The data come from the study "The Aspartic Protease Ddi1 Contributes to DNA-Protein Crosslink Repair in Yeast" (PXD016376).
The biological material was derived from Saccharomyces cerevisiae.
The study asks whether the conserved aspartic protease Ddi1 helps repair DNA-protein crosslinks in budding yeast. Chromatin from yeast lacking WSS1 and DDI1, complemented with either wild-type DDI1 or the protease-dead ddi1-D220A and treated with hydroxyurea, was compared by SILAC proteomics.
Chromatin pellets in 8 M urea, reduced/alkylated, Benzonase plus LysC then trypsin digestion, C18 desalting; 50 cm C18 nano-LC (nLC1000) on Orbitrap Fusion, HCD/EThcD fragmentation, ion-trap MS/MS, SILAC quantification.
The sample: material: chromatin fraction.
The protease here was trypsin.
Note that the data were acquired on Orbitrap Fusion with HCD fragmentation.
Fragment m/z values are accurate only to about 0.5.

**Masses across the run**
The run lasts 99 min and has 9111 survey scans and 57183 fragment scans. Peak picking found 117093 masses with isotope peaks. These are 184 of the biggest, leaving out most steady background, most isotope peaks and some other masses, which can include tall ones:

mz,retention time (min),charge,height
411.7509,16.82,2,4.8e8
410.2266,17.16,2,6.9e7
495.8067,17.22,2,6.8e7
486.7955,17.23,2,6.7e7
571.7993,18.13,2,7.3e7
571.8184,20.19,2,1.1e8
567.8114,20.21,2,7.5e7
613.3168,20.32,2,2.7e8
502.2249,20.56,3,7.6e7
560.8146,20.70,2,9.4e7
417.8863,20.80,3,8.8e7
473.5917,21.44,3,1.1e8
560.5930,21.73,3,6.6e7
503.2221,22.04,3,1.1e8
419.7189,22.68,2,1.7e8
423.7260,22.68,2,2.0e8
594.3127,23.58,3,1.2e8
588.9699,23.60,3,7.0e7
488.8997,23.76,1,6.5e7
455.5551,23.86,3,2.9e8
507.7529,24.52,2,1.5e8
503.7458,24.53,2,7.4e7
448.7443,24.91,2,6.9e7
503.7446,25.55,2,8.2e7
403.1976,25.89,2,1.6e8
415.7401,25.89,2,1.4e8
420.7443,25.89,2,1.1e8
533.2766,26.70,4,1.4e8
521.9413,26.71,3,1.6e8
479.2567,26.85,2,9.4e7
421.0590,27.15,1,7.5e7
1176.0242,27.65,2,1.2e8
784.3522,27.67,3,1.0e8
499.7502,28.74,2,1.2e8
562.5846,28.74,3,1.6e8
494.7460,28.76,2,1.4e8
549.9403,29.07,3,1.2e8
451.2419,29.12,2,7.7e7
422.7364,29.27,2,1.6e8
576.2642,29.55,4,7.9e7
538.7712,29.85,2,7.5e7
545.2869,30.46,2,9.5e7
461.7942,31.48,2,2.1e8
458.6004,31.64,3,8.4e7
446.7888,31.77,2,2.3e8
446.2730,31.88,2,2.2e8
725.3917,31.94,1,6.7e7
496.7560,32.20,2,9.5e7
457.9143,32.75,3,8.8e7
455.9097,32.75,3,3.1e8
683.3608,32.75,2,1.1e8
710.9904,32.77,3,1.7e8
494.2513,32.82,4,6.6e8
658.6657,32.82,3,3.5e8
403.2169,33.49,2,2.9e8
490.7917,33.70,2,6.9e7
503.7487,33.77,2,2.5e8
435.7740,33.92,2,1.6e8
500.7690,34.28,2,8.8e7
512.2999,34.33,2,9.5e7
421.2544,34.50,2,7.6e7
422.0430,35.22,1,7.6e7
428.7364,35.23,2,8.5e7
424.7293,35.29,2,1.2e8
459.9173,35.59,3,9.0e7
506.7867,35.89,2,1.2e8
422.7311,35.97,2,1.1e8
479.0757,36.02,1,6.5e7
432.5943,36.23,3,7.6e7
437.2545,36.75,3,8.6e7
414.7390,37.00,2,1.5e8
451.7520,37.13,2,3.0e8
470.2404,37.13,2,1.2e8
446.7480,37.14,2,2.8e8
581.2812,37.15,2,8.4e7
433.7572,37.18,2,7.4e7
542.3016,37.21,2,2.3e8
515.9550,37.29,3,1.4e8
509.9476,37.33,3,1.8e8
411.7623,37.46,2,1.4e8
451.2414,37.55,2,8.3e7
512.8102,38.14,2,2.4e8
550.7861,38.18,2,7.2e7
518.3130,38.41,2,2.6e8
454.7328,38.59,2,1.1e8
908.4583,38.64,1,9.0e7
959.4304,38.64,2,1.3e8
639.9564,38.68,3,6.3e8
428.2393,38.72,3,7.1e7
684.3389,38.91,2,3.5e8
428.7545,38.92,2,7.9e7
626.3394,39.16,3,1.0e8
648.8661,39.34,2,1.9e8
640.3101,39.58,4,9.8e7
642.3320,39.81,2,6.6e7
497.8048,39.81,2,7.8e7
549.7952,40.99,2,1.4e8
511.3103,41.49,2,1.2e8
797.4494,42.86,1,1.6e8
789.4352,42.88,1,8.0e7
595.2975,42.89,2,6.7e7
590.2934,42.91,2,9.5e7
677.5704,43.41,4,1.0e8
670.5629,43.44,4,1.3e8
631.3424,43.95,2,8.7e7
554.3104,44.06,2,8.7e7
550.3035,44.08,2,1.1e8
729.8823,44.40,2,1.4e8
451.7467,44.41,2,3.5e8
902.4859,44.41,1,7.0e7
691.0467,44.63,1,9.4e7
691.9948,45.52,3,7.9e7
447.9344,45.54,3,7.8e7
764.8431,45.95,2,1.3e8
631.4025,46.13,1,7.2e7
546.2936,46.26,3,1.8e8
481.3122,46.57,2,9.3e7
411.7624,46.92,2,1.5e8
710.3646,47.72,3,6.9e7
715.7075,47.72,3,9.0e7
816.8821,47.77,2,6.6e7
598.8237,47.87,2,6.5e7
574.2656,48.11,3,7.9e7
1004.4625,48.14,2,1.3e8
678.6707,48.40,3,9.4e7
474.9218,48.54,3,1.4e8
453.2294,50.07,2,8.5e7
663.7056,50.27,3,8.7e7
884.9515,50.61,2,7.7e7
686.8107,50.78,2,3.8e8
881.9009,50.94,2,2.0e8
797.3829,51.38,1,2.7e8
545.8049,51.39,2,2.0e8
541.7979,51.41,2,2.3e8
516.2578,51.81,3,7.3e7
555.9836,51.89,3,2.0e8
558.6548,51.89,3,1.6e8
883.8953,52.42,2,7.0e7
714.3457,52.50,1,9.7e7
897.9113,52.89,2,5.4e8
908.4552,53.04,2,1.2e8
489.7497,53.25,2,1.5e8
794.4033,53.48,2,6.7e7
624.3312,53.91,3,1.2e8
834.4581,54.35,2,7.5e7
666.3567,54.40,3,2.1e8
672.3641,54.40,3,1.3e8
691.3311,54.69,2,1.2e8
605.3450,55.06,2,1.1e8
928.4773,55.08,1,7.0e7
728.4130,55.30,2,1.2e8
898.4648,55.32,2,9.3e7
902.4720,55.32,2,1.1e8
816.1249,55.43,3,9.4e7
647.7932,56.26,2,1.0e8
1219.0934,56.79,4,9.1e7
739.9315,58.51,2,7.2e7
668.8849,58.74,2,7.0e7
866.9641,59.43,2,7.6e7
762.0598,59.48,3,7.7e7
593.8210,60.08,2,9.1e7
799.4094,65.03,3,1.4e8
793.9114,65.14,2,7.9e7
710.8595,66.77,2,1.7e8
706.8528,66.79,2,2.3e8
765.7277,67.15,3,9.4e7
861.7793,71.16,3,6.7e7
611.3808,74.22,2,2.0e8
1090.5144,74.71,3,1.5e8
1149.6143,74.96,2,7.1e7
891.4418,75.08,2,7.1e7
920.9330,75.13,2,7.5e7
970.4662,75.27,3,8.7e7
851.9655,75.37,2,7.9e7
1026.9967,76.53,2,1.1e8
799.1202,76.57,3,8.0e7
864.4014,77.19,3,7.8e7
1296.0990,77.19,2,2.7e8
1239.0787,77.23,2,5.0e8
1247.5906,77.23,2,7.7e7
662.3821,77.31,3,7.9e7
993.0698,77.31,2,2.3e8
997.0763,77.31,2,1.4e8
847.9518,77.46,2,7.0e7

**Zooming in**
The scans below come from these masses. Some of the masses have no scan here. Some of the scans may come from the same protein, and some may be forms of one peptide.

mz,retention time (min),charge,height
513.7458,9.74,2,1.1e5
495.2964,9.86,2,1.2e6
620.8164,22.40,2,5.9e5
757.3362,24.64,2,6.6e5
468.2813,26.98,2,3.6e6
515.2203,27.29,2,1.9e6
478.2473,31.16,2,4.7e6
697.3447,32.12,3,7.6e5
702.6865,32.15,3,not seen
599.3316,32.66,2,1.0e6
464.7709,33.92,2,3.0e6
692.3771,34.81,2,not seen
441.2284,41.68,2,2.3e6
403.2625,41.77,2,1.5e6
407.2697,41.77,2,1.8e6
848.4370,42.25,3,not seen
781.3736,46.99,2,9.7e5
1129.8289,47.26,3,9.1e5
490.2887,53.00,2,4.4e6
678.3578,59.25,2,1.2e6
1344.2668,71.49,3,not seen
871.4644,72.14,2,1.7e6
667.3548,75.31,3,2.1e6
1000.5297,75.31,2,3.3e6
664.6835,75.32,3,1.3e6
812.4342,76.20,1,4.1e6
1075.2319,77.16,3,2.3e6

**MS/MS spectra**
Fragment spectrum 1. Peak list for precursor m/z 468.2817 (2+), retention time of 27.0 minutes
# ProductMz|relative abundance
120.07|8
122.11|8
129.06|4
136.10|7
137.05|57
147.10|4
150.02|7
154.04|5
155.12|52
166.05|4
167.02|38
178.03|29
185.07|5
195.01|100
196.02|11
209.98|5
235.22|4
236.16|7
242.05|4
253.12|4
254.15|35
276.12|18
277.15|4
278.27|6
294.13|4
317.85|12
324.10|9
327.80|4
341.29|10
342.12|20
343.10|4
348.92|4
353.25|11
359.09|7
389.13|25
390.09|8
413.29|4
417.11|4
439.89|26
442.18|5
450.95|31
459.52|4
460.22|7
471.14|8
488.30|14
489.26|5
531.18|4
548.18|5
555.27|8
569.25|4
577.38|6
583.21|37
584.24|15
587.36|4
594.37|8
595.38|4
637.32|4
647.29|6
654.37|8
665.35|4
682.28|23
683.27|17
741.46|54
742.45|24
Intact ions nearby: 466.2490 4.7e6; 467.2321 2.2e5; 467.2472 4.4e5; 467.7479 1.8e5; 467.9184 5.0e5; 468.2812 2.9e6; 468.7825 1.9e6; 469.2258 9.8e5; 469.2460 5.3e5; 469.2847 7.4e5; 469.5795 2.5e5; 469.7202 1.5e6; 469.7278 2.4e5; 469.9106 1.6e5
Peak identities: y1 +K[+8.0142] at 155.12, y2 +V at 254.15, y3 +V at 353.25, y5 +QL at 594.37, y6 +F at 741.46, y7^2+ +H at 439.89, b2 +GH at 195.01, b3 +F at 342.12, b5 +QL at 583.21, b6 +V at 682.28, y1-H2O at 137.05, y2-H2O at 236.16, y5-NH3 at 577.38, b2-NH3 at 178.03, b3-H2O at 324.10, b6-NH3 at 665.35, a2 at 167.02, a4 at 442.18, a5 at 555.27, a6 at 654.37, Imm-F at 120.07, b5 isotope at 584.24, y5 isotope at 595.38, y6 isotope at 742.45
Matches: {"GHFQLVVK[+8.0142]": 0.99}
Protein: NADH-cytochrome b5 reductase 2 (MCR1, P36060)

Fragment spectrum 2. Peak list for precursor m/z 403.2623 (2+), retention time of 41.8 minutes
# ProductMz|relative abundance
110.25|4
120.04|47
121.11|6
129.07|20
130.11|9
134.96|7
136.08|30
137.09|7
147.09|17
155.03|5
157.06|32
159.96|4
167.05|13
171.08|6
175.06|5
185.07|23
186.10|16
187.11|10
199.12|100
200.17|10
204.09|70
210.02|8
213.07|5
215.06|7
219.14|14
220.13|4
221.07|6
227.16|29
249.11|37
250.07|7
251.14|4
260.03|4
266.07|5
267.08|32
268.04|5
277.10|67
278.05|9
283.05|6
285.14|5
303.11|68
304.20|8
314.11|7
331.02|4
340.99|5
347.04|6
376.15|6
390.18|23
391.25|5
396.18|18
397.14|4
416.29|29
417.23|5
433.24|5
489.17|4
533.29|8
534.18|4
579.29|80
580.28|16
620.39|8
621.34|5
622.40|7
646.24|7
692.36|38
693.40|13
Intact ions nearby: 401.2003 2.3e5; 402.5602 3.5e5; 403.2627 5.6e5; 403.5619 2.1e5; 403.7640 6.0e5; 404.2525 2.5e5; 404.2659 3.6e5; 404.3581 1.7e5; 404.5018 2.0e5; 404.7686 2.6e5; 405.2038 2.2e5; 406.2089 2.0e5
Peak identities: y1 +K at 147.09, y2 +G at 204.09, y3 +V at 303.11, y4 +L at 416.29, y5 +Y at 579.29, y6 +L at 692.36, b2 +IL at 227.16, b3 +Y at 390.18, y1-H2O at 129.07, y3-H2O at 285.14, a2 at 199.12, Imm-Y at 136.08, b3 isotope at 391.25, y4 isotope at 417.23, y5 isotope at 580.28, y6 isotope at 693.40
Matches: {"ILYLVGK": 0.99}
Protein: Coronin-like protein (CRN1, Q06440)

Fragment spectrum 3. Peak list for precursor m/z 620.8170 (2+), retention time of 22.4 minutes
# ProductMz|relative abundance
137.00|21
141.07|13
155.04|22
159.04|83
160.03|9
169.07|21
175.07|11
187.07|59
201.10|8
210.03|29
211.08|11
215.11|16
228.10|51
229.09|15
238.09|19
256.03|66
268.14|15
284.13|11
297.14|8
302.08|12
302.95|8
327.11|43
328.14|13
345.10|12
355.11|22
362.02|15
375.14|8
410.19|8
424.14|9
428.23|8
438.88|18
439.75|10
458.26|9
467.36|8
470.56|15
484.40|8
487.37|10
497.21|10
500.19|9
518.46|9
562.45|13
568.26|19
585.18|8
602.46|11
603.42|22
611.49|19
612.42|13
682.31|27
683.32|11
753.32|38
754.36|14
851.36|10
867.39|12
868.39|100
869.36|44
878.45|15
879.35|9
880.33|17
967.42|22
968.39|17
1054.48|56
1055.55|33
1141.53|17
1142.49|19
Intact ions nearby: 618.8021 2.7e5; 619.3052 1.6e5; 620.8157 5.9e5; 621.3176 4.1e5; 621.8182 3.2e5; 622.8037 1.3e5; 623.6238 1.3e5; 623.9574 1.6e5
Peak identities: y1 +K[+8.0142] at 155.04, y2 +I at 268.14, y5 +GNE at 568.26, y6 +N at 682.31, y7 +A at 753.32, y8 +D at 868.39, y9 +V at 967.42, y9^2+ at 484.40, y10 +S at 1054.48, y11 +S at 1141.53, b2 +VS at 187.07, y1-H2O at 137.00, y8-NH3 at 851.36, b2-H2O at 169.07, b3-H2O at 256.03, b4-H2O at 355.11, a2 at 159.04, a4 at 345.10, y6 isotope at 683.32, y7 isotope at 754.36, y8 isotope at 869.36, y9 isotope at 968.39, y10 isotope at 1055.55
Matches: {"VSSVDANGNEIK[+8.0142]": 0.99}
Protein: Transcription elongation factor SPT5 (SPT5, P27692)

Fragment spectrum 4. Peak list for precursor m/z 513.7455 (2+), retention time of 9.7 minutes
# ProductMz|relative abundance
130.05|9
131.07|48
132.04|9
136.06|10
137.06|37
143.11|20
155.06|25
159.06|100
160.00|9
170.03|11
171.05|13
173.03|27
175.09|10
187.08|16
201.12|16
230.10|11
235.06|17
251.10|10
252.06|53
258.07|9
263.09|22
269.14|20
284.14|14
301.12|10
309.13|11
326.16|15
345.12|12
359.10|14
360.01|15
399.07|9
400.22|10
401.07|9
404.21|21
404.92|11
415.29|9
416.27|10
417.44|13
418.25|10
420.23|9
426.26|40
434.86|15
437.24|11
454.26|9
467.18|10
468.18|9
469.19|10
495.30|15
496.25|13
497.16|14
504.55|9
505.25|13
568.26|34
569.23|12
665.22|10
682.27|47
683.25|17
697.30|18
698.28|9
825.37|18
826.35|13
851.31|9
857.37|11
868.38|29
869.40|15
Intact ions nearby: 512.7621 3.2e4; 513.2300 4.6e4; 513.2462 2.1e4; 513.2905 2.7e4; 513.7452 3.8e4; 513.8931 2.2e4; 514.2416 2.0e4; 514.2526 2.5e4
Peak identities: y1 +K[+8.0142] at 155.06, y2 +N at 269.14, y3 +G at 326.16, y4 +Q at 454.26, y5 +N at 568.26, y6 +N at 682.27, y7 +W at 868.38, y7^2+ at 434.86, b3 +SAW at 345.12, y1-H2O at 137.06, y2-H2O at 251.10, y3-NH3 at 309.13, y4-NH3 at 437.24, a2 at 131.07, y5 isotope at 569.23, y7 isotope at 869.40
Matches: {"SAWNNQGNK[+8.0142]": 0.99}
Protein: Transcription elongation factor SPT5 (SPT5, P27692)

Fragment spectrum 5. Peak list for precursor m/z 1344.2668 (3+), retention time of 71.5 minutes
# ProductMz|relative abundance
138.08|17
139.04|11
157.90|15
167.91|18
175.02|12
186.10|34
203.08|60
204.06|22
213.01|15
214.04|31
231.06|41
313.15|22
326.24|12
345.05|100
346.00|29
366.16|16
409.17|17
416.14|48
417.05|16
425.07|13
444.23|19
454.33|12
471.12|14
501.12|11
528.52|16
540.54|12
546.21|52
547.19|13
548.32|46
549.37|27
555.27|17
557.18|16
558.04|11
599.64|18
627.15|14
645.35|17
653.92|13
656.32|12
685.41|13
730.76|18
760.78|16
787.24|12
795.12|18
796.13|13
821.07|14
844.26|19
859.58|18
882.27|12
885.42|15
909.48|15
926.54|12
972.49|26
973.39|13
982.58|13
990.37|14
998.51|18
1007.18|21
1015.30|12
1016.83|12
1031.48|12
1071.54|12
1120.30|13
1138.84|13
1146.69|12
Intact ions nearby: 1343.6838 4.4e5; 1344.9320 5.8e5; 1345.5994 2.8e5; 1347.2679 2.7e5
Peak identities: nothing assigned
Matches: not identified

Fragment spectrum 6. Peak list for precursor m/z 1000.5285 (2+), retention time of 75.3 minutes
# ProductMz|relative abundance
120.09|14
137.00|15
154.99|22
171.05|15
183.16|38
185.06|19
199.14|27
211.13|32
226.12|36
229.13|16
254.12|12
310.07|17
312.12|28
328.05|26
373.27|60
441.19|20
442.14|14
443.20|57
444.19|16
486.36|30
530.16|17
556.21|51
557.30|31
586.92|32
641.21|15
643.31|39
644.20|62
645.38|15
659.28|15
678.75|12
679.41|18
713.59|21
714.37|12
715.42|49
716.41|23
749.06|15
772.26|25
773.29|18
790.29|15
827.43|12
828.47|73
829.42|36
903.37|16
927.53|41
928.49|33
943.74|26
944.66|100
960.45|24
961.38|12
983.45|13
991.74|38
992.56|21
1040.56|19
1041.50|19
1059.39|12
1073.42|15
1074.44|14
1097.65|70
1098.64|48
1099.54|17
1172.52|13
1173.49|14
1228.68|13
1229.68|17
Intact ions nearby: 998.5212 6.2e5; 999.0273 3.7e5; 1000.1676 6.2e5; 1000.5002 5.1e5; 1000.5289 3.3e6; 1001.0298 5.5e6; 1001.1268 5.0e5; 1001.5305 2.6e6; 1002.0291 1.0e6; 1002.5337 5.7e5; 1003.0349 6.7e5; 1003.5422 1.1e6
Peak identities: y1 +K[+8.0142] at 154.99, y2 +A at 226.12, y3 +F at 373.27, y4 +L at 486.36, y6 +SA at 644.20, y7 +A at 715.42, y8 +L at 828.47, y9 +V at 927.53, y10 +L at 1040.56, y11 +G at 1097.65, y12 +M at 1228.68, y13^2+ +E at 679.41, b2 +LP at 211.13, b3 +T at 312.12, b4 +E at 441.19, b5 +D at 556.21, b6 +S at 643.31, b7 +E at 772.26, b8 +M at 903.37, b9 +G at 960.45, b10 +L at 1073.42, b11 +V at 1172.52, y1-H2O at 137.00, a2 at 183.16, parent-H2O^2+ at 991.74, Imm-F at 120.09, y6 isotope at 645.38, y7 isotope at 716.41, y8 isotope at 829.42, b9 isotope at 961.38, y11 isotope at 1098.64
Matches: {"LPTEDSEMGLVLASALFAK[+8.0142]": 0.99}
Protein: NADH-cytochrome b5 reductase 2 (MCR1, P36060)

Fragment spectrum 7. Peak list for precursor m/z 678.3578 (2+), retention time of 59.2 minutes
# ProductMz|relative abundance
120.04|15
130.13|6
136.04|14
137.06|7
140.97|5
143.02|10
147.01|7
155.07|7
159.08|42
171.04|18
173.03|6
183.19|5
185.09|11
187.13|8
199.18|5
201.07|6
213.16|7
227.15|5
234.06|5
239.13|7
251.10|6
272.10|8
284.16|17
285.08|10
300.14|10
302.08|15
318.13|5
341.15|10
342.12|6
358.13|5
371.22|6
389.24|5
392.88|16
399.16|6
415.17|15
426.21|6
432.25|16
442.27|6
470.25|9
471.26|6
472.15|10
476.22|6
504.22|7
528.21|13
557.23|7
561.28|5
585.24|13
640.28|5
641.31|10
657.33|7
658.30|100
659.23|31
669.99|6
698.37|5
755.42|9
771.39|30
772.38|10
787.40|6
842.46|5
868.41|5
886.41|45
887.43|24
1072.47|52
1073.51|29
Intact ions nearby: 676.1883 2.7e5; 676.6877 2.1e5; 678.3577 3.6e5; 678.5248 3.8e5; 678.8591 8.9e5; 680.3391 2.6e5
Peak identities: y1 +K[+8.0142] at 155.07, y2 +Y at 318.13, y3 +N at 432.25, y4 +E at 561.28, y5 +P at 658.30, y6 +I at 771.39, y7 +D at 886.41, y8 +W at 1072.47, b2 +IG at 171.04, b3 +I at 284.16, b4 +W at 470.25, b5 +D at 585.24, b6 +I at 698.37, y2-H2O at 300.14, y3-NH3 at 415.17, y5-H2O at 640.28, y5-NH3 at 641.31, y7-H2O at 868.41, a2 at 143.02, a4 at 442.27, a5 at 557.23, Imm-Y at 136.04, Imm-W at 159.08, y5 isotope at 659.23, y6 isotope at 772.38, y7 isotope at 887.43, y8 isotope at 1073.51
Matches: {"IGIWDIPENYK[+8.0142]": 0.99}
Protein: Coronin-like protein (CRN1, Q06440)

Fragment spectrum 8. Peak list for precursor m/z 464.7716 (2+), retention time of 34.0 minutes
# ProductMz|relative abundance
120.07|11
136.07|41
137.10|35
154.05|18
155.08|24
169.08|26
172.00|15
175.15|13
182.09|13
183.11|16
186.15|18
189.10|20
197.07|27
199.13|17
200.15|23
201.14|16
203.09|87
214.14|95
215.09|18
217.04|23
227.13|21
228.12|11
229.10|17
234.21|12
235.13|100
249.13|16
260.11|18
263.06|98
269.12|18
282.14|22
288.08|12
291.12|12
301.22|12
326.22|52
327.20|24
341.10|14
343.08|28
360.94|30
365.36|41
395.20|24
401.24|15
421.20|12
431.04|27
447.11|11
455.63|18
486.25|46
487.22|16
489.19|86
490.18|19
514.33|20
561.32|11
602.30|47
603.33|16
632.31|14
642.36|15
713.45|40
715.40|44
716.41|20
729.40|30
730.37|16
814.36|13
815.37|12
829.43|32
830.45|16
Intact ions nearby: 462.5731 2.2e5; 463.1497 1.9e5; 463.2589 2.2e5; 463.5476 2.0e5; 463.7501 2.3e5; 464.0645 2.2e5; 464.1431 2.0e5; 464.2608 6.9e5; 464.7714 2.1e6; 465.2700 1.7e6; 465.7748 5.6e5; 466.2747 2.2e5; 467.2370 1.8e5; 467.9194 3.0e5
Peak identities: y1 +K[+8.0142] at 155.08, y2 +N at 269.12, y3 +G at 326.22, y4 +Y at 489.19, y5 +L at 602.30, y6 +L at 715.40, y7 +N at 829.43, b2 +VN at 214.14, b3 +L at 327.20, b2-NH3 at 197.07, b6-H2O at 642.36, a2 at 186.15, Imm-Y at 136.07, y4 isotope at 490.18, y6 isotope at 716.41, y7 isotope at 830.45
Matches: {"VNLLYGNK[+8.0142]": 0.99}
Protein: NADH-cytochrome b5 reductase 2 (MCR1, P36060)

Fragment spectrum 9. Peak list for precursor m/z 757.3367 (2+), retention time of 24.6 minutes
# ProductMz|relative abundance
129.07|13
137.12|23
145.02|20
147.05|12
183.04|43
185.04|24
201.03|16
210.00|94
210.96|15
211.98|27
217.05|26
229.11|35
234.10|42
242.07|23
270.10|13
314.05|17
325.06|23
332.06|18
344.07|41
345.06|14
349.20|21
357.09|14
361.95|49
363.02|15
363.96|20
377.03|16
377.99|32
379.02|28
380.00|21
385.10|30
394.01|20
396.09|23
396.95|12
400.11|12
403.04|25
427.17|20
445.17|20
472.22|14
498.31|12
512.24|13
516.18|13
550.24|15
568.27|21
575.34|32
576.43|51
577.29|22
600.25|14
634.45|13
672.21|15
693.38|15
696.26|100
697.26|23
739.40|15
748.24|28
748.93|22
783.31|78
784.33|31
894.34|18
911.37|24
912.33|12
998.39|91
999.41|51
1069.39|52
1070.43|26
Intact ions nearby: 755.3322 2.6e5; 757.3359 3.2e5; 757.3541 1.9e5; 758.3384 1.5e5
Peak identities: y1 +K at 147.05, y2 +S at 234.10, y3 +D at 349.20, y4 +Y at 512.24, y6 +PS at 696.26, y7 +S at 783.31, y8 +Q at 911.37, y9 +S at 998.39, y10 +A at 1069.39, b2 +ID at 229.11, b3 +D at 344.07, b4 +T at 445.17, b5 +A at 516.18, y1-H2O at 129.07, y2-NH3 at 217.05, y3-NH3 at 332.06, y8-NH3 at 894.34, b4-H2O at 427.17, a2 at 201.03, parent-H2O^2+ at 748.24, y6 isotope at 697.26, y7 isotope at 784.33, y8 isotope at 912.33, y9 isotope at 999.41, y10 isotope at 1070.43
Matches: {"IDDTASQSPSYDSK": 0.99}
Protein: Ubiquitin ligase-binding protein BUL2 (BUL2, Q03758)

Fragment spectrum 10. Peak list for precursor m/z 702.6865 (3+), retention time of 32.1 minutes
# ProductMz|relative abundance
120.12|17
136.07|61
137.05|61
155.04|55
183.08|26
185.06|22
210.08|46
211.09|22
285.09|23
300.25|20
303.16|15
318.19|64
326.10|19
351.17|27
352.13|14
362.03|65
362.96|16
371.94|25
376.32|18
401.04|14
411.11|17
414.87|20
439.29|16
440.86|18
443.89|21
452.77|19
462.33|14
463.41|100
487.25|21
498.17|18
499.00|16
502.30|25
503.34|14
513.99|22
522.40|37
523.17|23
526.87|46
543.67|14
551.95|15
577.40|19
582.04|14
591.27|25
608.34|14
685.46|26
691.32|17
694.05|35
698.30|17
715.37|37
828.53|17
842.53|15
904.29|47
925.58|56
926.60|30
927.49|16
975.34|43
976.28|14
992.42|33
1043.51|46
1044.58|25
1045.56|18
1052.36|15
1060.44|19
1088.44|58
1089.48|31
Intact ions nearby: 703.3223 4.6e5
Peak identities: y1 +K[+8.0142] at 155.04, y3 +PV at 351.17, y4 +K[+8.0142] at 487.25, y6 +DI at 715.37, y7 +I at 828.53, y7^2+ at 414.87, y8 +P at 925.58, y8^2+ at 463.41, y12^3+ at 452.77, b2 +FH at 285.09, b6^2+ at 376.32, b7^2+ +E at 440.86, b8^2+ +D at 498.17, b9 +G at 1052.36, b9^2+ at 526.87, b10^2+ +E at 591.27, y1-H2O at 137.05, y6-NH3 at 698.30, y8 isotope at 926.60
Matches: {"FHDHVDEDGEPIDIK[+8.0142]PVK[+8.0142]": 0.99}
Protein: Coronin-like protein (CRN1, Q06440)

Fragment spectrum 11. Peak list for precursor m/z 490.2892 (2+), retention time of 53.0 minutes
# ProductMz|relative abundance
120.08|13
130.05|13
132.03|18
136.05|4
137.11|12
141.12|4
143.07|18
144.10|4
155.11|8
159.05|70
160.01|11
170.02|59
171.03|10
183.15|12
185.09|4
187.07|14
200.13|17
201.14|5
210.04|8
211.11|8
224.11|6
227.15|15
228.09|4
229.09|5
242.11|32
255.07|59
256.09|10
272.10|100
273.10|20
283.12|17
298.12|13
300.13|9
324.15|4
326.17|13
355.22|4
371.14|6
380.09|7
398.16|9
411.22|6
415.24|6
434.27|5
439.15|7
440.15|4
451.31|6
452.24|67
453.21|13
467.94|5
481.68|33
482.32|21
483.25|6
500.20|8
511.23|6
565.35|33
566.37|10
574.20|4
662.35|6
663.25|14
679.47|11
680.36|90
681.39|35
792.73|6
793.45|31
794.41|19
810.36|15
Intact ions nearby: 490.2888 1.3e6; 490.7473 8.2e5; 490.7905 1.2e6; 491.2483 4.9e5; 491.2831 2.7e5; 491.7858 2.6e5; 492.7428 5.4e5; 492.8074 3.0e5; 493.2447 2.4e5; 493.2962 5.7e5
Peak identities: y1 +K[+8.0142] at 155.11, y2 +S at 242.11, y3 +I at 355.22, y4 +P at 452.24, y5 +L at 565.35, y6 +D at 680.36, y7 +I at 793.45, b2 +WI at 300.13, b3 +D at 415.24, y1-H2O at 137.11, y2-H2O at 224.11, y4-H2O at 434.27, y6-H2O at 662.35, a2 at 272.10, y5^2+ or b2-NH3 at 283.12, parent-H2O^2+ at 481.68, y4 isotope at 453.21, y5 isotope at 566.37, y6 isotope at 681.39, y7 isotope at 794.41
Matches: {"WIDLPISK[+8.0142]": 0.99}
Protein: NADH-cytochrome b5 reductase 2 (MCR1, P36060)

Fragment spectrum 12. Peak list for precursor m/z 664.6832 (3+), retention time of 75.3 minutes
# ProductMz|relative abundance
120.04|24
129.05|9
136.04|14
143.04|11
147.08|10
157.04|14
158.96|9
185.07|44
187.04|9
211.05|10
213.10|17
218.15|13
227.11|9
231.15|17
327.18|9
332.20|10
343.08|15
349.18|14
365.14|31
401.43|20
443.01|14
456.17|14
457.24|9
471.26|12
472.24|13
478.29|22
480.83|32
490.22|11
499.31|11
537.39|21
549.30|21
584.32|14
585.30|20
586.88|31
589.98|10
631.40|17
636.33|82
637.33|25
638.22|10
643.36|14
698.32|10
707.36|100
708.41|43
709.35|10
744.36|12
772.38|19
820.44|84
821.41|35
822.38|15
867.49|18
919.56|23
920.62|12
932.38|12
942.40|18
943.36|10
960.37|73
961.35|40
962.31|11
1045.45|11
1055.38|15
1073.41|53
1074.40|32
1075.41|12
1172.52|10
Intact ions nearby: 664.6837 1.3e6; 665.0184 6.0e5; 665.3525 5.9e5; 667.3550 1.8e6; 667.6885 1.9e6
Relative to scan 6, the neutral mass is about 8.01 Da lighter. Recurring here: scan 6's b2, b7, b9, b10 and b11. Moved by the same mass: that scan's y1 to 147.08, y2 to 218.15, y3 to 365.14, y4 to 478.29, y6 to 636.33.
Peak identities: y1 +K at 147.08, y2 +A at 218.15, y3 +F at 365.14, y4 +L at 478.29, y5 +A at 549.30, y6 +S at 636.33, y7 +A at 707.36, y8 +L at 820.44, y9 +V at 919.56, b2 +LP at 211.05, b7 at 772.38, b9 +MG at 960.37, b9^2+ at 480.83, b10 +L at 1073.41, b10^2+ at 537.39, b11 +V at 1172.52, b11^2+ at 586.88, y1-H2O at 129.05, b9-H2O at 942.40, b12^2+ or b6 at 643.36, Imm-F at 120.04, y6 isotope at 637.33, y7 isotope at 708.41, y8 isotope at 821.41, y9 isotope at 920.62, b9-H2O isotope at 943.36, b9 isotope at 961.35, b10 isotope at 1074.40
Matches: {"LPTEDSEMGLVLASALFAK": 0.98}
Protein: NADH-cytochrome b5 reductase 2 (MCR1, P36060)

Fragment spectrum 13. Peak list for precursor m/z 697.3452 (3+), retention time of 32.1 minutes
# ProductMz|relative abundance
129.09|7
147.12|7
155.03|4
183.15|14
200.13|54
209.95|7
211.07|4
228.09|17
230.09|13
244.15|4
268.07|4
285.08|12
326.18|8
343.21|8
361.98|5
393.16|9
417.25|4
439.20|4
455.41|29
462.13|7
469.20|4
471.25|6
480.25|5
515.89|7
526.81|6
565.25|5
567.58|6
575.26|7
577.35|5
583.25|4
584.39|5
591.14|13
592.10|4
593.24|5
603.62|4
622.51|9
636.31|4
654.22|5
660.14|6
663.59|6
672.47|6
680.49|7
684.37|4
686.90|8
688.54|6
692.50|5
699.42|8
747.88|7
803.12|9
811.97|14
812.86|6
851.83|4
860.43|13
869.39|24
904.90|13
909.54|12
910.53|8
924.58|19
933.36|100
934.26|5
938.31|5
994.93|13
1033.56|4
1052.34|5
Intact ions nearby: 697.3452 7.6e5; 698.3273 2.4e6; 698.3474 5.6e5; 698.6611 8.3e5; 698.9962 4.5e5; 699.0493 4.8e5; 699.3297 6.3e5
Relative to scan 10, the neutral mass is about 16.02 Da lighter. Shared peaks include scan 10's b2, b9, b9^2+ and b10^2+. Moved by the same mass, divided by the ion's charge: that scan's y4 to 471.25, y6 to 699.42, y8 to 909.54, y8^2+ to 455.41.
Peak identities: y1 +K at 147.12, y3 +PV at 343.21, y4 +K at 471.25, y5 +I at 584.39, y6 +D at 699.42, y8 +PI at 909.54, y8^2+ at 455.41, b2 +FH at 285.08, b5 +DHV at 636.31, b9 at 1052.34, b9^2+ at 526.81, b10^2+ +E at 591.14, y1-H2O at 129.09, y2-H2O at 228.09, y3-NH3 at 326.18, y8 isotope at 910.53
Matches: {"FHDHVDEDGEPIDIKPVK": 0.99}
Protein: Coronin-like protein (CRN1, Q06440)

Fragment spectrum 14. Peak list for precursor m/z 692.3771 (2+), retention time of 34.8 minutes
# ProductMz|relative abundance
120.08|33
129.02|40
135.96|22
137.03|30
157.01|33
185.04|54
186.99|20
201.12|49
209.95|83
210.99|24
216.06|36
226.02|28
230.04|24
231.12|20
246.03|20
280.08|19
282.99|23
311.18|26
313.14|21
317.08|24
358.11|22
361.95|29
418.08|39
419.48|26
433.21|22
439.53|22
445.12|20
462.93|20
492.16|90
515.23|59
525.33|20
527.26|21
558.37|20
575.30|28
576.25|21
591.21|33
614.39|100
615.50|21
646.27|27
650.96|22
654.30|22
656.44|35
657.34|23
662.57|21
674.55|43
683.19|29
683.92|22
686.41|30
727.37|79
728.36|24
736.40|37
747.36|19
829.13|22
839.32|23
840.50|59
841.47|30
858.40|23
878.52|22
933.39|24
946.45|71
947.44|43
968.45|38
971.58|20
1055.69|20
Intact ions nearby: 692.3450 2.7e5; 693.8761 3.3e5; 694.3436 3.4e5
Peak identities: y1 +R[+10.0083] at 185.04, y2 +Q at 313.14, y4 +TT at 515.23, y5 +V at 614.39, y6 +I at 727.37, y7 +L at 840.50, y8 +Q at 968.45, b2 +VS at 186.99, b3-H2O at 282.99, b5-NH3 at 527.26, parent-H2O^2+ at 683.19, y5 isotope at 615.50, y6 isotope at 728.36, y7 isotope at 841.47
Matches: {"VSNDQLIVTTQR[+10.0083]": 0.99}
Protein: Vacuolar membrane protein PEP3 (PEP3, P27801)

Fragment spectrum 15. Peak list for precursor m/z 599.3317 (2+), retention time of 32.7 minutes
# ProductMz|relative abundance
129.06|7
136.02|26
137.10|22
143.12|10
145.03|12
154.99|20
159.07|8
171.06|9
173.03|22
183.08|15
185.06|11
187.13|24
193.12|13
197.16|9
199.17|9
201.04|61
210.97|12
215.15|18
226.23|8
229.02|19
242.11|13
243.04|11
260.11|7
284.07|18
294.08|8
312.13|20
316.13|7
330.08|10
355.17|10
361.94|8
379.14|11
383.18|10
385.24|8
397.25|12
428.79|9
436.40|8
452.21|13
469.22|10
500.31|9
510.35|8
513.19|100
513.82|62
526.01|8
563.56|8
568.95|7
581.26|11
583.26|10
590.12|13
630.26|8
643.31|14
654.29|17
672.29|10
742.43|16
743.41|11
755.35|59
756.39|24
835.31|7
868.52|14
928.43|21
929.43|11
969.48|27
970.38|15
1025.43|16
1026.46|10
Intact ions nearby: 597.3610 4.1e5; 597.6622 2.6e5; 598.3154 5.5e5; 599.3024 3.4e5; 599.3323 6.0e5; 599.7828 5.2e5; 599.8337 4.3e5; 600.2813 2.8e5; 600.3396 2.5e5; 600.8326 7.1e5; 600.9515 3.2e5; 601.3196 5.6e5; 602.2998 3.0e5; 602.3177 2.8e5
Peak identities: y1 +K[+8.0142] at 154.99, y2 +S at 242.11, y3 +L at 355.17, y4 +N at 469.22, y5 +N at 583.26, y6 +A at 654.29, y7 +T at 755.35, y8 +I at 868.52, y9 +T at 969.48, b2 +EV at 229.02, b3 +T at 330.08, y4-NH3 at 452.21, b2-H2O at 210.97, b3-H2O at 312.13, b10-H2O at 1025.43, a2 at 201.04, a9 at 928.43, parent-H2O^2+ at 590.12, y7 isotope at 756.39, y9 isotope at 970.38
Matches: {"EVTITANNLSK[+8.0142]": 0.99}
Protein: Transcription elongation factor SPT5 (SPT5, P27692)

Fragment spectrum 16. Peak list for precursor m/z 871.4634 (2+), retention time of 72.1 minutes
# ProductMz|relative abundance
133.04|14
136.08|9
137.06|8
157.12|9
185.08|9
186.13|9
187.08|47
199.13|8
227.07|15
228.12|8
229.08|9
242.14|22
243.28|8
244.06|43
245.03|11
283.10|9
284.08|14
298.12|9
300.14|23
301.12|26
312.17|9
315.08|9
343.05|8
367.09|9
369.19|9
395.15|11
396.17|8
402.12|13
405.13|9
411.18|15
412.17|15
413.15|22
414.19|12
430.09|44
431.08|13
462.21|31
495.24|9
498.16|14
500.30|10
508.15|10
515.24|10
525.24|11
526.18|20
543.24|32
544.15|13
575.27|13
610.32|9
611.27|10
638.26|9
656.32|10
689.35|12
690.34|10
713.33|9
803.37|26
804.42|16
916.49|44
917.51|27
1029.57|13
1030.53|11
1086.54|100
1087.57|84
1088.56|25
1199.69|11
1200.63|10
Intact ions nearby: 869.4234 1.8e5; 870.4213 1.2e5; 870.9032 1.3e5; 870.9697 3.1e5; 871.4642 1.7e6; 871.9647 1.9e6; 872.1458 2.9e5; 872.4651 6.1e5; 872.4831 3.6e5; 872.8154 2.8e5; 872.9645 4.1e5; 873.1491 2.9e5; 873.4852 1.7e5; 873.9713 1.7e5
Peak identities: y2 +SK[+8.0142] at 242.14, y3 +Y at 405.13, y4 +G at 462.21, y5 +L at 575.27, y6 +N at 689.35, y7 +N at 803.37, y8 +L at 916.49, y9 +I at 1029.57, y10 +G at 1086.54, y11 +I at 1199.69, b2 +DQ at 244.06, b3 +G at 301.12, b4 +E at 430.09, b5 +L at 543.24, b6 +I at 656.32, b7 +G at 713.33, b2-NH3 at 227.07, b3-H2O at 283.10, b3-NH3 at 284.08, b4-NH3 at 413.15, b5-H2O at 525.24, b5-NH3 at 526.18, b6-H2O at 638.26, a4 at 402.12, a5 or y9^2+ at 515.24, Imm-Y at 136.08, b4 isotope at 431.08, b5 isotope at 544.15, y7 isotope at 804.42, y8 isotope at 917.51, y10 isotope at 1087.57, y11 isotope at 1200.63
Matches: {"DQGELIGILNNLGYSK[+8.0142]": 0.99}
Protein: NADH-cytochrome b5 reductase 2 (MCR1, P36060)

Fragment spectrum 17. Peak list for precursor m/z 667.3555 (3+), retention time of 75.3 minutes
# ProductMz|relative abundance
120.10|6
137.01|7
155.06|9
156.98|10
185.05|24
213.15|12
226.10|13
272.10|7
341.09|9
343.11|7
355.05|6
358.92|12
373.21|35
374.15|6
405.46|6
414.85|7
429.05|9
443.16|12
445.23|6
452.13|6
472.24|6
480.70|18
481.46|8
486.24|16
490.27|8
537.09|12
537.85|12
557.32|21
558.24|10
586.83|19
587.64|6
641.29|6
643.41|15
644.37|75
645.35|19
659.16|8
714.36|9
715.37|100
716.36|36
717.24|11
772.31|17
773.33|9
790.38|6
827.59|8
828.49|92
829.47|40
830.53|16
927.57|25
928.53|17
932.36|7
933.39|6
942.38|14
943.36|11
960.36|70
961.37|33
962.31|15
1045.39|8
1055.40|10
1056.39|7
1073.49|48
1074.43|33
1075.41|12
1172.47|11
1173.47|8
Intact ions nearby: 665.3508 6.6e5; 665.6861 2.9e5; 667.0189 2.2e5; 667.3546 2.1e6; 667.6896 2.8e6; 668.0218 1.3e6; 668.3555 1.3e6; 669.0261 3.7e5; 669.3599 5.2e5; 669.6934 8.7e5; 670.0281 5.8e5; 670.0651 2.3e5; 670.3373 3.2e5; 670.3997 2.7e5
The same neutral mass as scan 6, at another charge and at about the same time. The peaks in common include scan 6's y1, y2, y3, y4, y6, y7, y8 and y9.
Peak identities: y1 +K[+8.0142] at 155.06, y2 +A at 226.10, y3 +F at 373.21, y4 +L at 486.24, y5 +A at 557.32, y6 +S at 644.37, y7 +A at 715.37, y8 +L at 828.49, y8^2+ at 414.85, y9 +V at 927.57, b7 at 772.31, b8^2+ +M at 452.13, b9 +G at 960.36, b9^2+ at 480.70, b10 +L at 1073.49, b10^2+ at 537.09, b11 +V at 1172.47, b11^2+ at 586.83, y1-H2O at 137.01, b9-H2O at 942.38, b10-H2O at 1055.40, b12^2+ or b6 at 643.41, Imm-F at 120.10, y3 isotope at 374.15, y5 isotope at 558.24, y6 isotope at 645.35, y7 isotope at 716.36, b7 isotope at 773.33, y8 isotope at 829.47, y9 isotope at 928.53, b9 isotope at 961.37, b10-H2O isotope at 1056.39, b10 isotope at 1074.43, b11 isotope at 1173.47
Matches: {"LPTEDSEMGLVLASALFAK[+8.0142]": 0.98}
Protein: NADH-cytochrome b5 reductase 2 (MCR1, P36060)

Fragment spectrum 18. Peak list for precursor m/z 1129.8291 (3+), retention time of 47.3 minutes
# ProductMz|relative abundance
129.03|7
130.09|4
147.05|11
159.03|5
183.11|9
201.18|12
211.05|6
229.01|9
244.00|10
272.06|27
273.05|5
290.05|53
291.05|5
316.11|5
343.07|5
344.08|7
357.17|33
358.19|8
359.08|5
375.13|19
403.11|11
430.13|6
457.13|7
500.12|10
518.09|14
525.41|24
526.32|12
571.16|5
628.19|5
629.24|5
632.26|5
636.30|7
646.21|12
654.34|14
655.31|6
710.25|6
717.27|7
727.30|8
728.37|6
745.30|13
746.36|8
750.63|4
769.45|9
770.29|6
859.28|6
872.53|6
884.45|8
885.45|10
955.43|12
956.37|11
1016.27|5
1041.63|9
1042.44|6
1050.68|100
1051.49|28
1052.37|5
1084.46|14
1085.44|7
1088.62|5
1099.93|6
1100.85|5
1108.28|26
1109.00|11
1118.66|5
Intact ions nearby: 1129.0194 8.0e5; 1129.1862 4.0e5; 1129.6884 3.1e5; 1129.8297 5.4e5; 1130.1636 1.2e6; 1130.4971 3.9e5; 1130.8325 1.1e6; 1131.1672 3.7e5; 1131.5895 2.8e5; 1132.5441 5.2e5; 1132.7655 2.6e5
Peak identities: y1 +K at 147.05, y3 +PI at 357.17, y5 +PA at 525.41, y6 +E at 654.34, y7 +D at 769.45, y8 +D at 884.45, y9 +A at 955.43, y10 +E at 1084.46, y19^2+ at 1050.68, y20^2+ +D at 1108.28, b3 +SSD at 290.05, b4 +I at 403.11, b5 +D at 518.09, b6 +Q at 646.21, b7 +V at 745.30, b8 +N at 859.28, b16^2+ at 872.53, y1-H2O at 129.03, y6-H2O at 636.30, y19-H2O^2+ at 1041.63, b3-H2O at 272.06, b5-H2O at 500.12, b6-H2O at 628.19, b6-NH3 at 629.24, b7-H2O at 727.30, a4 at 375.13, a7 at 717.27, Imm-W at 159.03, y3 isotope at 358.19, y6 isotope at 655.31, b7 isotope at 746.36, y7 isotope at 770.29, y10 isotope at 1085.44
Matches: {"SSDIDQVNNAEDPSRDTSGWEEADDEPAPIK": 0.99}
Protein: Coronin-like protein (CRN1, Q06440)

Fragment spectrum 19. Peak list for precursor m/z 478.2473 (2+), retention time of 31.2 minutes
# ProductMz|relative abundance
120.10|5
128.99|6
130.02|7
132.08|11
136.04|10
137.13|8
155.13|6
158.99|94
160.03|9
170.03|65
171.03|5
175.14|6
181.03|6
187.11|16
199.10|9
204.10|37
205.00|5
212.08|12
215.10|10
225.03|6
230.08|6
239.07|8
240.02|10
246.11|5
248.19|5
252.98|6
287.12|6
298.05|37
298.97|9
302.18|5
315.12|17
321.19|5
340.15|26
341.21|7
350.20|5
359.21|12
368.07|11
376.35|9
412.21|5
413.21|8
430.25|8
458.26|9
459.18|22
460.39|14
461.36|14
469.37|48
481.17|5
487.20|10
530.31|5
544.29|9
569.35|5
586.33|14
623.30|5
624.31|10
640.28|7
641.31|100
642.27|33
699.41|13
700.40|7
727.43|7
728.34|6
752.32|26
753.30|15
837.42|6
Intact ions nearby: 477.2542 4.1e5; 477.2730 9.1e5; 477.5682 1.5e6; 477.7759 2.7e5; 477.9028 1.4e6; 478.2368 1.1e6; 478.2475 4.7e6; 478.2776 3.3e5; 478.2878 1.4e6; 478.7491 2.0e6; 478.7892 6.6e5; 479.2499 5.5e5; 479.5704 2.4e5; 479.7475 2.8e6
Peak identities: y1 +K[+8.0142] at 155.13, y2 +F at 302.18, y3 +Q at 430.25, y4 +N at 544.29, y5 +P at 641.31, y5^2+ at 321.19, b2 +WQ at 315.12, y3-NH3 at 413.21, y5-H2O at 623.30, y5-NH3 at 624.31, y6-NH3 at 752.32, b2-NH3 at 298.05, a2 at 287.12, parent-H2O^2+ at 469.37, Imm-F at 120.10, y5 isotope at 642.27, y6-NH3 isotope at 753.30
Matches: {"WQPNQFK[+8.0142]": 0.99}
Protein: NADH-cytochrome b5 reductase 2 (MCR1, P36060)

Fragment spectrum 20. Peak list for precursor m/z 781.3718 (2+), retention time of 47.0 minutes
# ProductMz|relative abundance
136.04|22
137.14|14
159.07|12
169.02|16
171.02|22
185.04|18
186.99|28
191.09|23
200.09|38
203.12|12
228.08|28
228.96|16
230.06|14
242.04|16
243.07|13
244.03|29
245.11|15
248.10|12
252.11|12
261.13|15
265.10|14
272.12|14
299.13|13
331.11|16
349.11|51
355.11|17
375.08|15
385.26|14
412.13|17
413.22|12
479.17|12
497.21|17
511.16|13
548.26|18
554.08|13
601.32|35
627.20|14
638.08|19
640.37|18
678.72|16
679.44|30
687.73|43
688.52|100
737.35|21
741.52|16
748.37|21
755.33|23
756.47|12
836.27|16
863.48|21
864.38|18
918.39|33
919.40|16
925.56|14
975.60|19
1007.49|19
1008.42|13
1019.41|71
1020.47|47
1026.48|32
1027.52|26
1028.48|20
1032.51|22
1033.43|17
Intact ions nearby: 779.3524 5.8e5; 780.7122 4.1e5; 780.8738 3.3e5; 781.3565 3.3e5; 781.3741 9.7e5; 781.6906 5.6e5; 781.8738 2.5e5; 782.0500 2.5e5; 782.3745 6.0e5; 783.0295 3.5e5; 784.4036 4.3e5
Peak identities: y1 +R[+10.0083] at 185.04, y2 +N at 299.13, y4 +LV at 511.16, y5 +E at 640.37, y6 +D at 755.33, y7 +Y at 918.39, y8 +T at 1019.41, y12^2+ at 688.52, b2 +EG at 186.99, b3 +G at 244.03, y6-H2O at 737.35, y12-H2O^2+ at 679.44, b2-H2O at 169.02, b4-H2O at 355.11, b5-H2O at 412.13, a2 at 159.07, Imm-Y at 136.04, y6 isotope at 756.47, y7 isotope at 919.40, y8 isotope at 1020.47
Matches: {"EGGEGITYDELVNR[+10.0083]": 0.99}
Protein: Transcription elongation factor SPT5 (SPT5, P27692)

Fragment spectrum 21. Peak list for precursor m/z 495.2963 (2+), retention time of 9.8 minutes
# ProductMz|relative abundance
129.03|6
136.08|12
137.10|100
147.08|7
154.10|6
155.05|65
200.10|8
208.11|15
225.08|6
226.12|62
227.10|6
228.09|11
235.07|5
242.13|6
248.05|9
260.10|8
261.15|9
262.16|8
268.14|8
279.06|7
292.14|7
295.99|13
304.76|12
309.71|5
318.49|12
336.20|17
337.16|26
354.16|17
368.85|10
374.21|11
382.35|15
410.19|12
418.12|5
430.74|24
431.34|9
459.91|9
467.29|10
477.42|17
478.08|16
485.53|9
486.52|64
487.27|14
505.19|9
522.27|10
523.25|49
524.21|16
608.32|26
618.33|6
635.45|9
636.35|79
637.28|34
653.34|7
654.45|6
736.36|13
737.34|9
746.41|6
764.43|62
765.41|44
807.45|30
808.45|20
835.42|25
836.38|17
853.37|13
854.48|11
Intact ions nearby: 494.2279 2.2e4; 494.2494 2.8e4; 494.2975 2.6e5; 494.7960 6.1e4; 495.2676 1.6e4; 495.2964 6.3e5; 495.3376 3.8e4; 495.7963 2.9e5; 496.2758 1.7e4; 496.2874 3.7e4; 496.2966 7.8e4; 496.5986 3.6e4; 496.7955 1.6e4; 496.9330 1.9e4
Peak identities: y1 +K[+8.0142] at 155.05, y2 +A at 226.12, y7 at 853.37, b5 at 635.45, b6 +E at 764.43, b7 +A at 835.42, y1-H2O at 137.10, y2-H2O at 208.11, y3-H2O at 337.16, b5-NH3 at 618.33, b6-H2O at 746.41, a6 at 736.36, a7 at 807.45, parent-H2O^2+ at 486.52
Matches: {"K[+8.0142]TNK[+8.0142]FEAK[+8.0142]": 0.90}
Protein: Ubiquitin ligase-binding protein BUL2 (BUL2, Q03758)

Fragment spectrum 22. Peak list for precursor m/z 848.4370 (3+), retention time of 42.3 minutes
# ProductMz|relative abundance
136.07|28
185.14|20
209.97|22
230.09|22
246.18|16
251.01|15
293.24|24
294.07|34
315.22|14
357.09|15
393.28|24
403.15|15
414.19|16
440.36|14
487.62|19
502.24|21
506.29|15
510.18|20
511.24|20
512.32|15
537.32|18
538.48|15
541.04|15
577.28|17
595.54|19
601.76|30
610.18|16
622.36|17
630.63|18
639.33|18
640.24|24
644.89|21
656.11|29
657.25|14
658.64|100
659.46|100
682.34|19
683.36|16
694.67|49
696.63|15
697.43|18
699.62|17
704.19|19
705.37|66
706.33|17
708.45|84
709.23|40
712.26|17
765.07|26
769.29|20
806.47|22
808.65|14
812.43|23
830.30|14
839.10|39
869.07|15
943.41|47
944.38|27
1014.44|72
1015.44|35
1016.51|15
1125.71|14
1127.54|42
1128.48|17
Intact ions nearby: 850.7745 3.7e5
Peak identities: y2 +VK at 246.18, y4 +YT at 510.18, y6 +GD at 682.34, y7 +S at 769.29, y9 +SS at 943.41, y10 +A at 1014.44, y11 +L at 1127.54, y17^2+ at 869.07, b3 +VGH at 294.07, b4 +V at 393.28, b5 +L at 506.29, b7 +YH at 806.47, b10^2+ +PVA at 537.32, b11^2+ +E at 601.76, b12^2+ +N at 658.64, b13^2+ +V at 708.45, b14^2+ +L at 765.07, Imm-Y at 136.07, y9 isotope at 944.38, y10 isotope at 1015.44, y11 isotope at 1128.48
Matches: {"VGHVLYHPVAENVLASSSGDYTVK isolated at M+1": 0.99}
Protein: Coronin-like protein (CRN1, Q06440)

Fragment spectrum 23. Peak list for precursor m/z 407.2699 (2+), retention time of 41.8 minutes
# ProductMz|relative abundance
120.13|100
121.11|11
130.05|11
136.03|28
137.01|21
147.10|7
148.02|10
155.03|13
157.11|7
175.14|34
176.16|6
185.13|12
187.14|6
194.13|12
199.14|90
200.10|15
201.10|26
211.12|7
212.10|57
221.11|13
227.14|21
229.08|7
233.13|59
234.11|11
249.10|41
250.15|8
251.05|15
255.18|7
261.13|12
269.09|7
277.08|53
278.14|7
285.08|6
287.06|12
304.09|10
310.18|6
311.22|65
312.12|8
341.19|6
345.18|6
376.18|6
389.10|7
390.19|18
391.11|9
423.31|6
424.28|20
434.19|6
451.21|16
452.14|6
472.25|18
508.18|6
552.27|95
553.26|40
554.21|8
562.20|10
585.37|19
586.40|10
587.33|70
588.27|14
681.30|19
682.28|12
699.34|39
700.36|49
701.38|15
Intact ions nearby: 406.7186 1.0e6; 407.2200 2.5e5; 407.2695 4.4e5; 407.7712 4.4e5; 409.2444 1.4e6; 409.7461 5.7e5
Against scan 2, this peptide measures about 8.02 Da heavier. The peaks in common include scan 2's b2 and b3. Shifted by that mass: scan 2's y1 to 155.03, y2 to 212.10, y3 to 311.22, y4 to 424.28, y5 to 587.33.
Peak identities: y1 +K[+8.0142] at 155.03, y2 +G at 212.10, y3 +V at 311.22, y4 +L at 424.28, y5 +Y at 587.33, y6 +L at 700.36, b2 +IL at 227.14, b3 +Y at 390.19, y2-H2O at 194.13, a2 at 199.14, Imm-Y at 136.03, y5 isotope at 588.27, y6 isotope at 701.38
Matches: {"ILYLVGK[+8.0142]": 0.99}
Protein: Coronin-like protein (CRN1, Q06440)

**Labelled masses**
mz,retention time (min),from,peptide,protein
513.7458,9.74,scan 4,SAWNNQGNK[+8.0142],SPT5
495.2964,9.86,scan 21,K[+8.0142]TNK[+8.0142]FEAK[+8.0142],BUL2
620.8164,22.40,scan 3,VSSVDANGNEIK[+8.0142],SPT5
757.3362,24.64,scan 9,IDDTASQSPSYDSK,BUL2
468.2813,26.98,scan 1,GHFQLVVK[+8.0142],MCR1
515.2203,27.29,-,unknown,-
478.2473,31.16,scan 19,WQPNQFK[+8.0142],MCR1
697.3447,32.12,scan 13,FHDHVDEDGEPIDIKPVK,CRN1
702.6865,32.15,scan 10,FHDHVDEDGEPIDIK[+8.0142]PVK[+8.0142],CRN1
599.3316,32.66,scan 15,EVTITANNLSK[+8.0142],SPT5
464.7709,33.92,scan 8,VNLLYGNK[+8.0142],MCR1
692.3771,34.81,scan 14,VSNDQLIVTTQR[+10.0083],PEP3
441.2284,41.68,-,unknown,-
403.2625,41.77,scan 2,ILYLVGK,CRN1
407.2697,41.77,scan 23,ILYLVGK[+8.0142],CRN1
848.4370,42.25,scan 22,VGHVLYHPVAENVLASSSGDYTVK isolated at M+1,CRN1
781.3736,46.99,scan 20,EGGEGITYDELVNR[+10.0083],SPT5
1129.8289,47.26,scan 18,SSDIDQVNNAEDPSRDTSGWEEADDEPAPIK,CRN1
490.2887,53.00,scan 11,WIDLPISK[+8.0142],MCR1
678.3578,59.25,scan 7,IGIWDIPENYK[+8.0142],CRN1
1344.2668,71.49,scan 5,unknown,-
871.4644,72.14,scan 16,DQGELIGILNNLGYSK[+8.0142],MCR1
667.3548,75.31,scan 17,LPTEDSEMGLVLASALFAK[+8.0142],MCR1
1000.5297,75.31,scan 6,LPTEDSEMGLVLASALFAK[+8.0142],MCR1
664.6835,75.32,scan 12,LPTEDSEMGLVLASALFAK,MCR1
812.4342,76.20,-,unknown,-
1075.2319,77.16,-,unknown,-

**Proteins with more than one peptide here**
- Scans 1, 6, 8, 11, 12, 16, 17 and 19: 6 peptides of NADH-cytochrome b5 reductase 2 (MCR1, P36060). These scans cover residues 53-60, 75-93, 116-123, 154-160, 191-198 and 281-296 of its 302 residues.
- Scans 2, 7, 10, 13, 18, 22 and 23: 5 peptides of Coronin-like protein (CRN1, Q06440). These scans cover residues 106-134, 143-166, 289-295 and 484-514 of its 651 residues.
- Scans 3, 4, 15 and 20: 4 peptides of Transcription elongation factor SPT5 (SPT5, P27692). These scans cover residues 622-632, 695-706, 851-864 and 1043-1051 of its 1063 residues.
- Scans 9 and 21: 2 peptides of Ubiquitin ligase-binding protein BUL2 (BUL2, Q03758). These scans cover residues 550-563 and 636-643 of its 920 residues.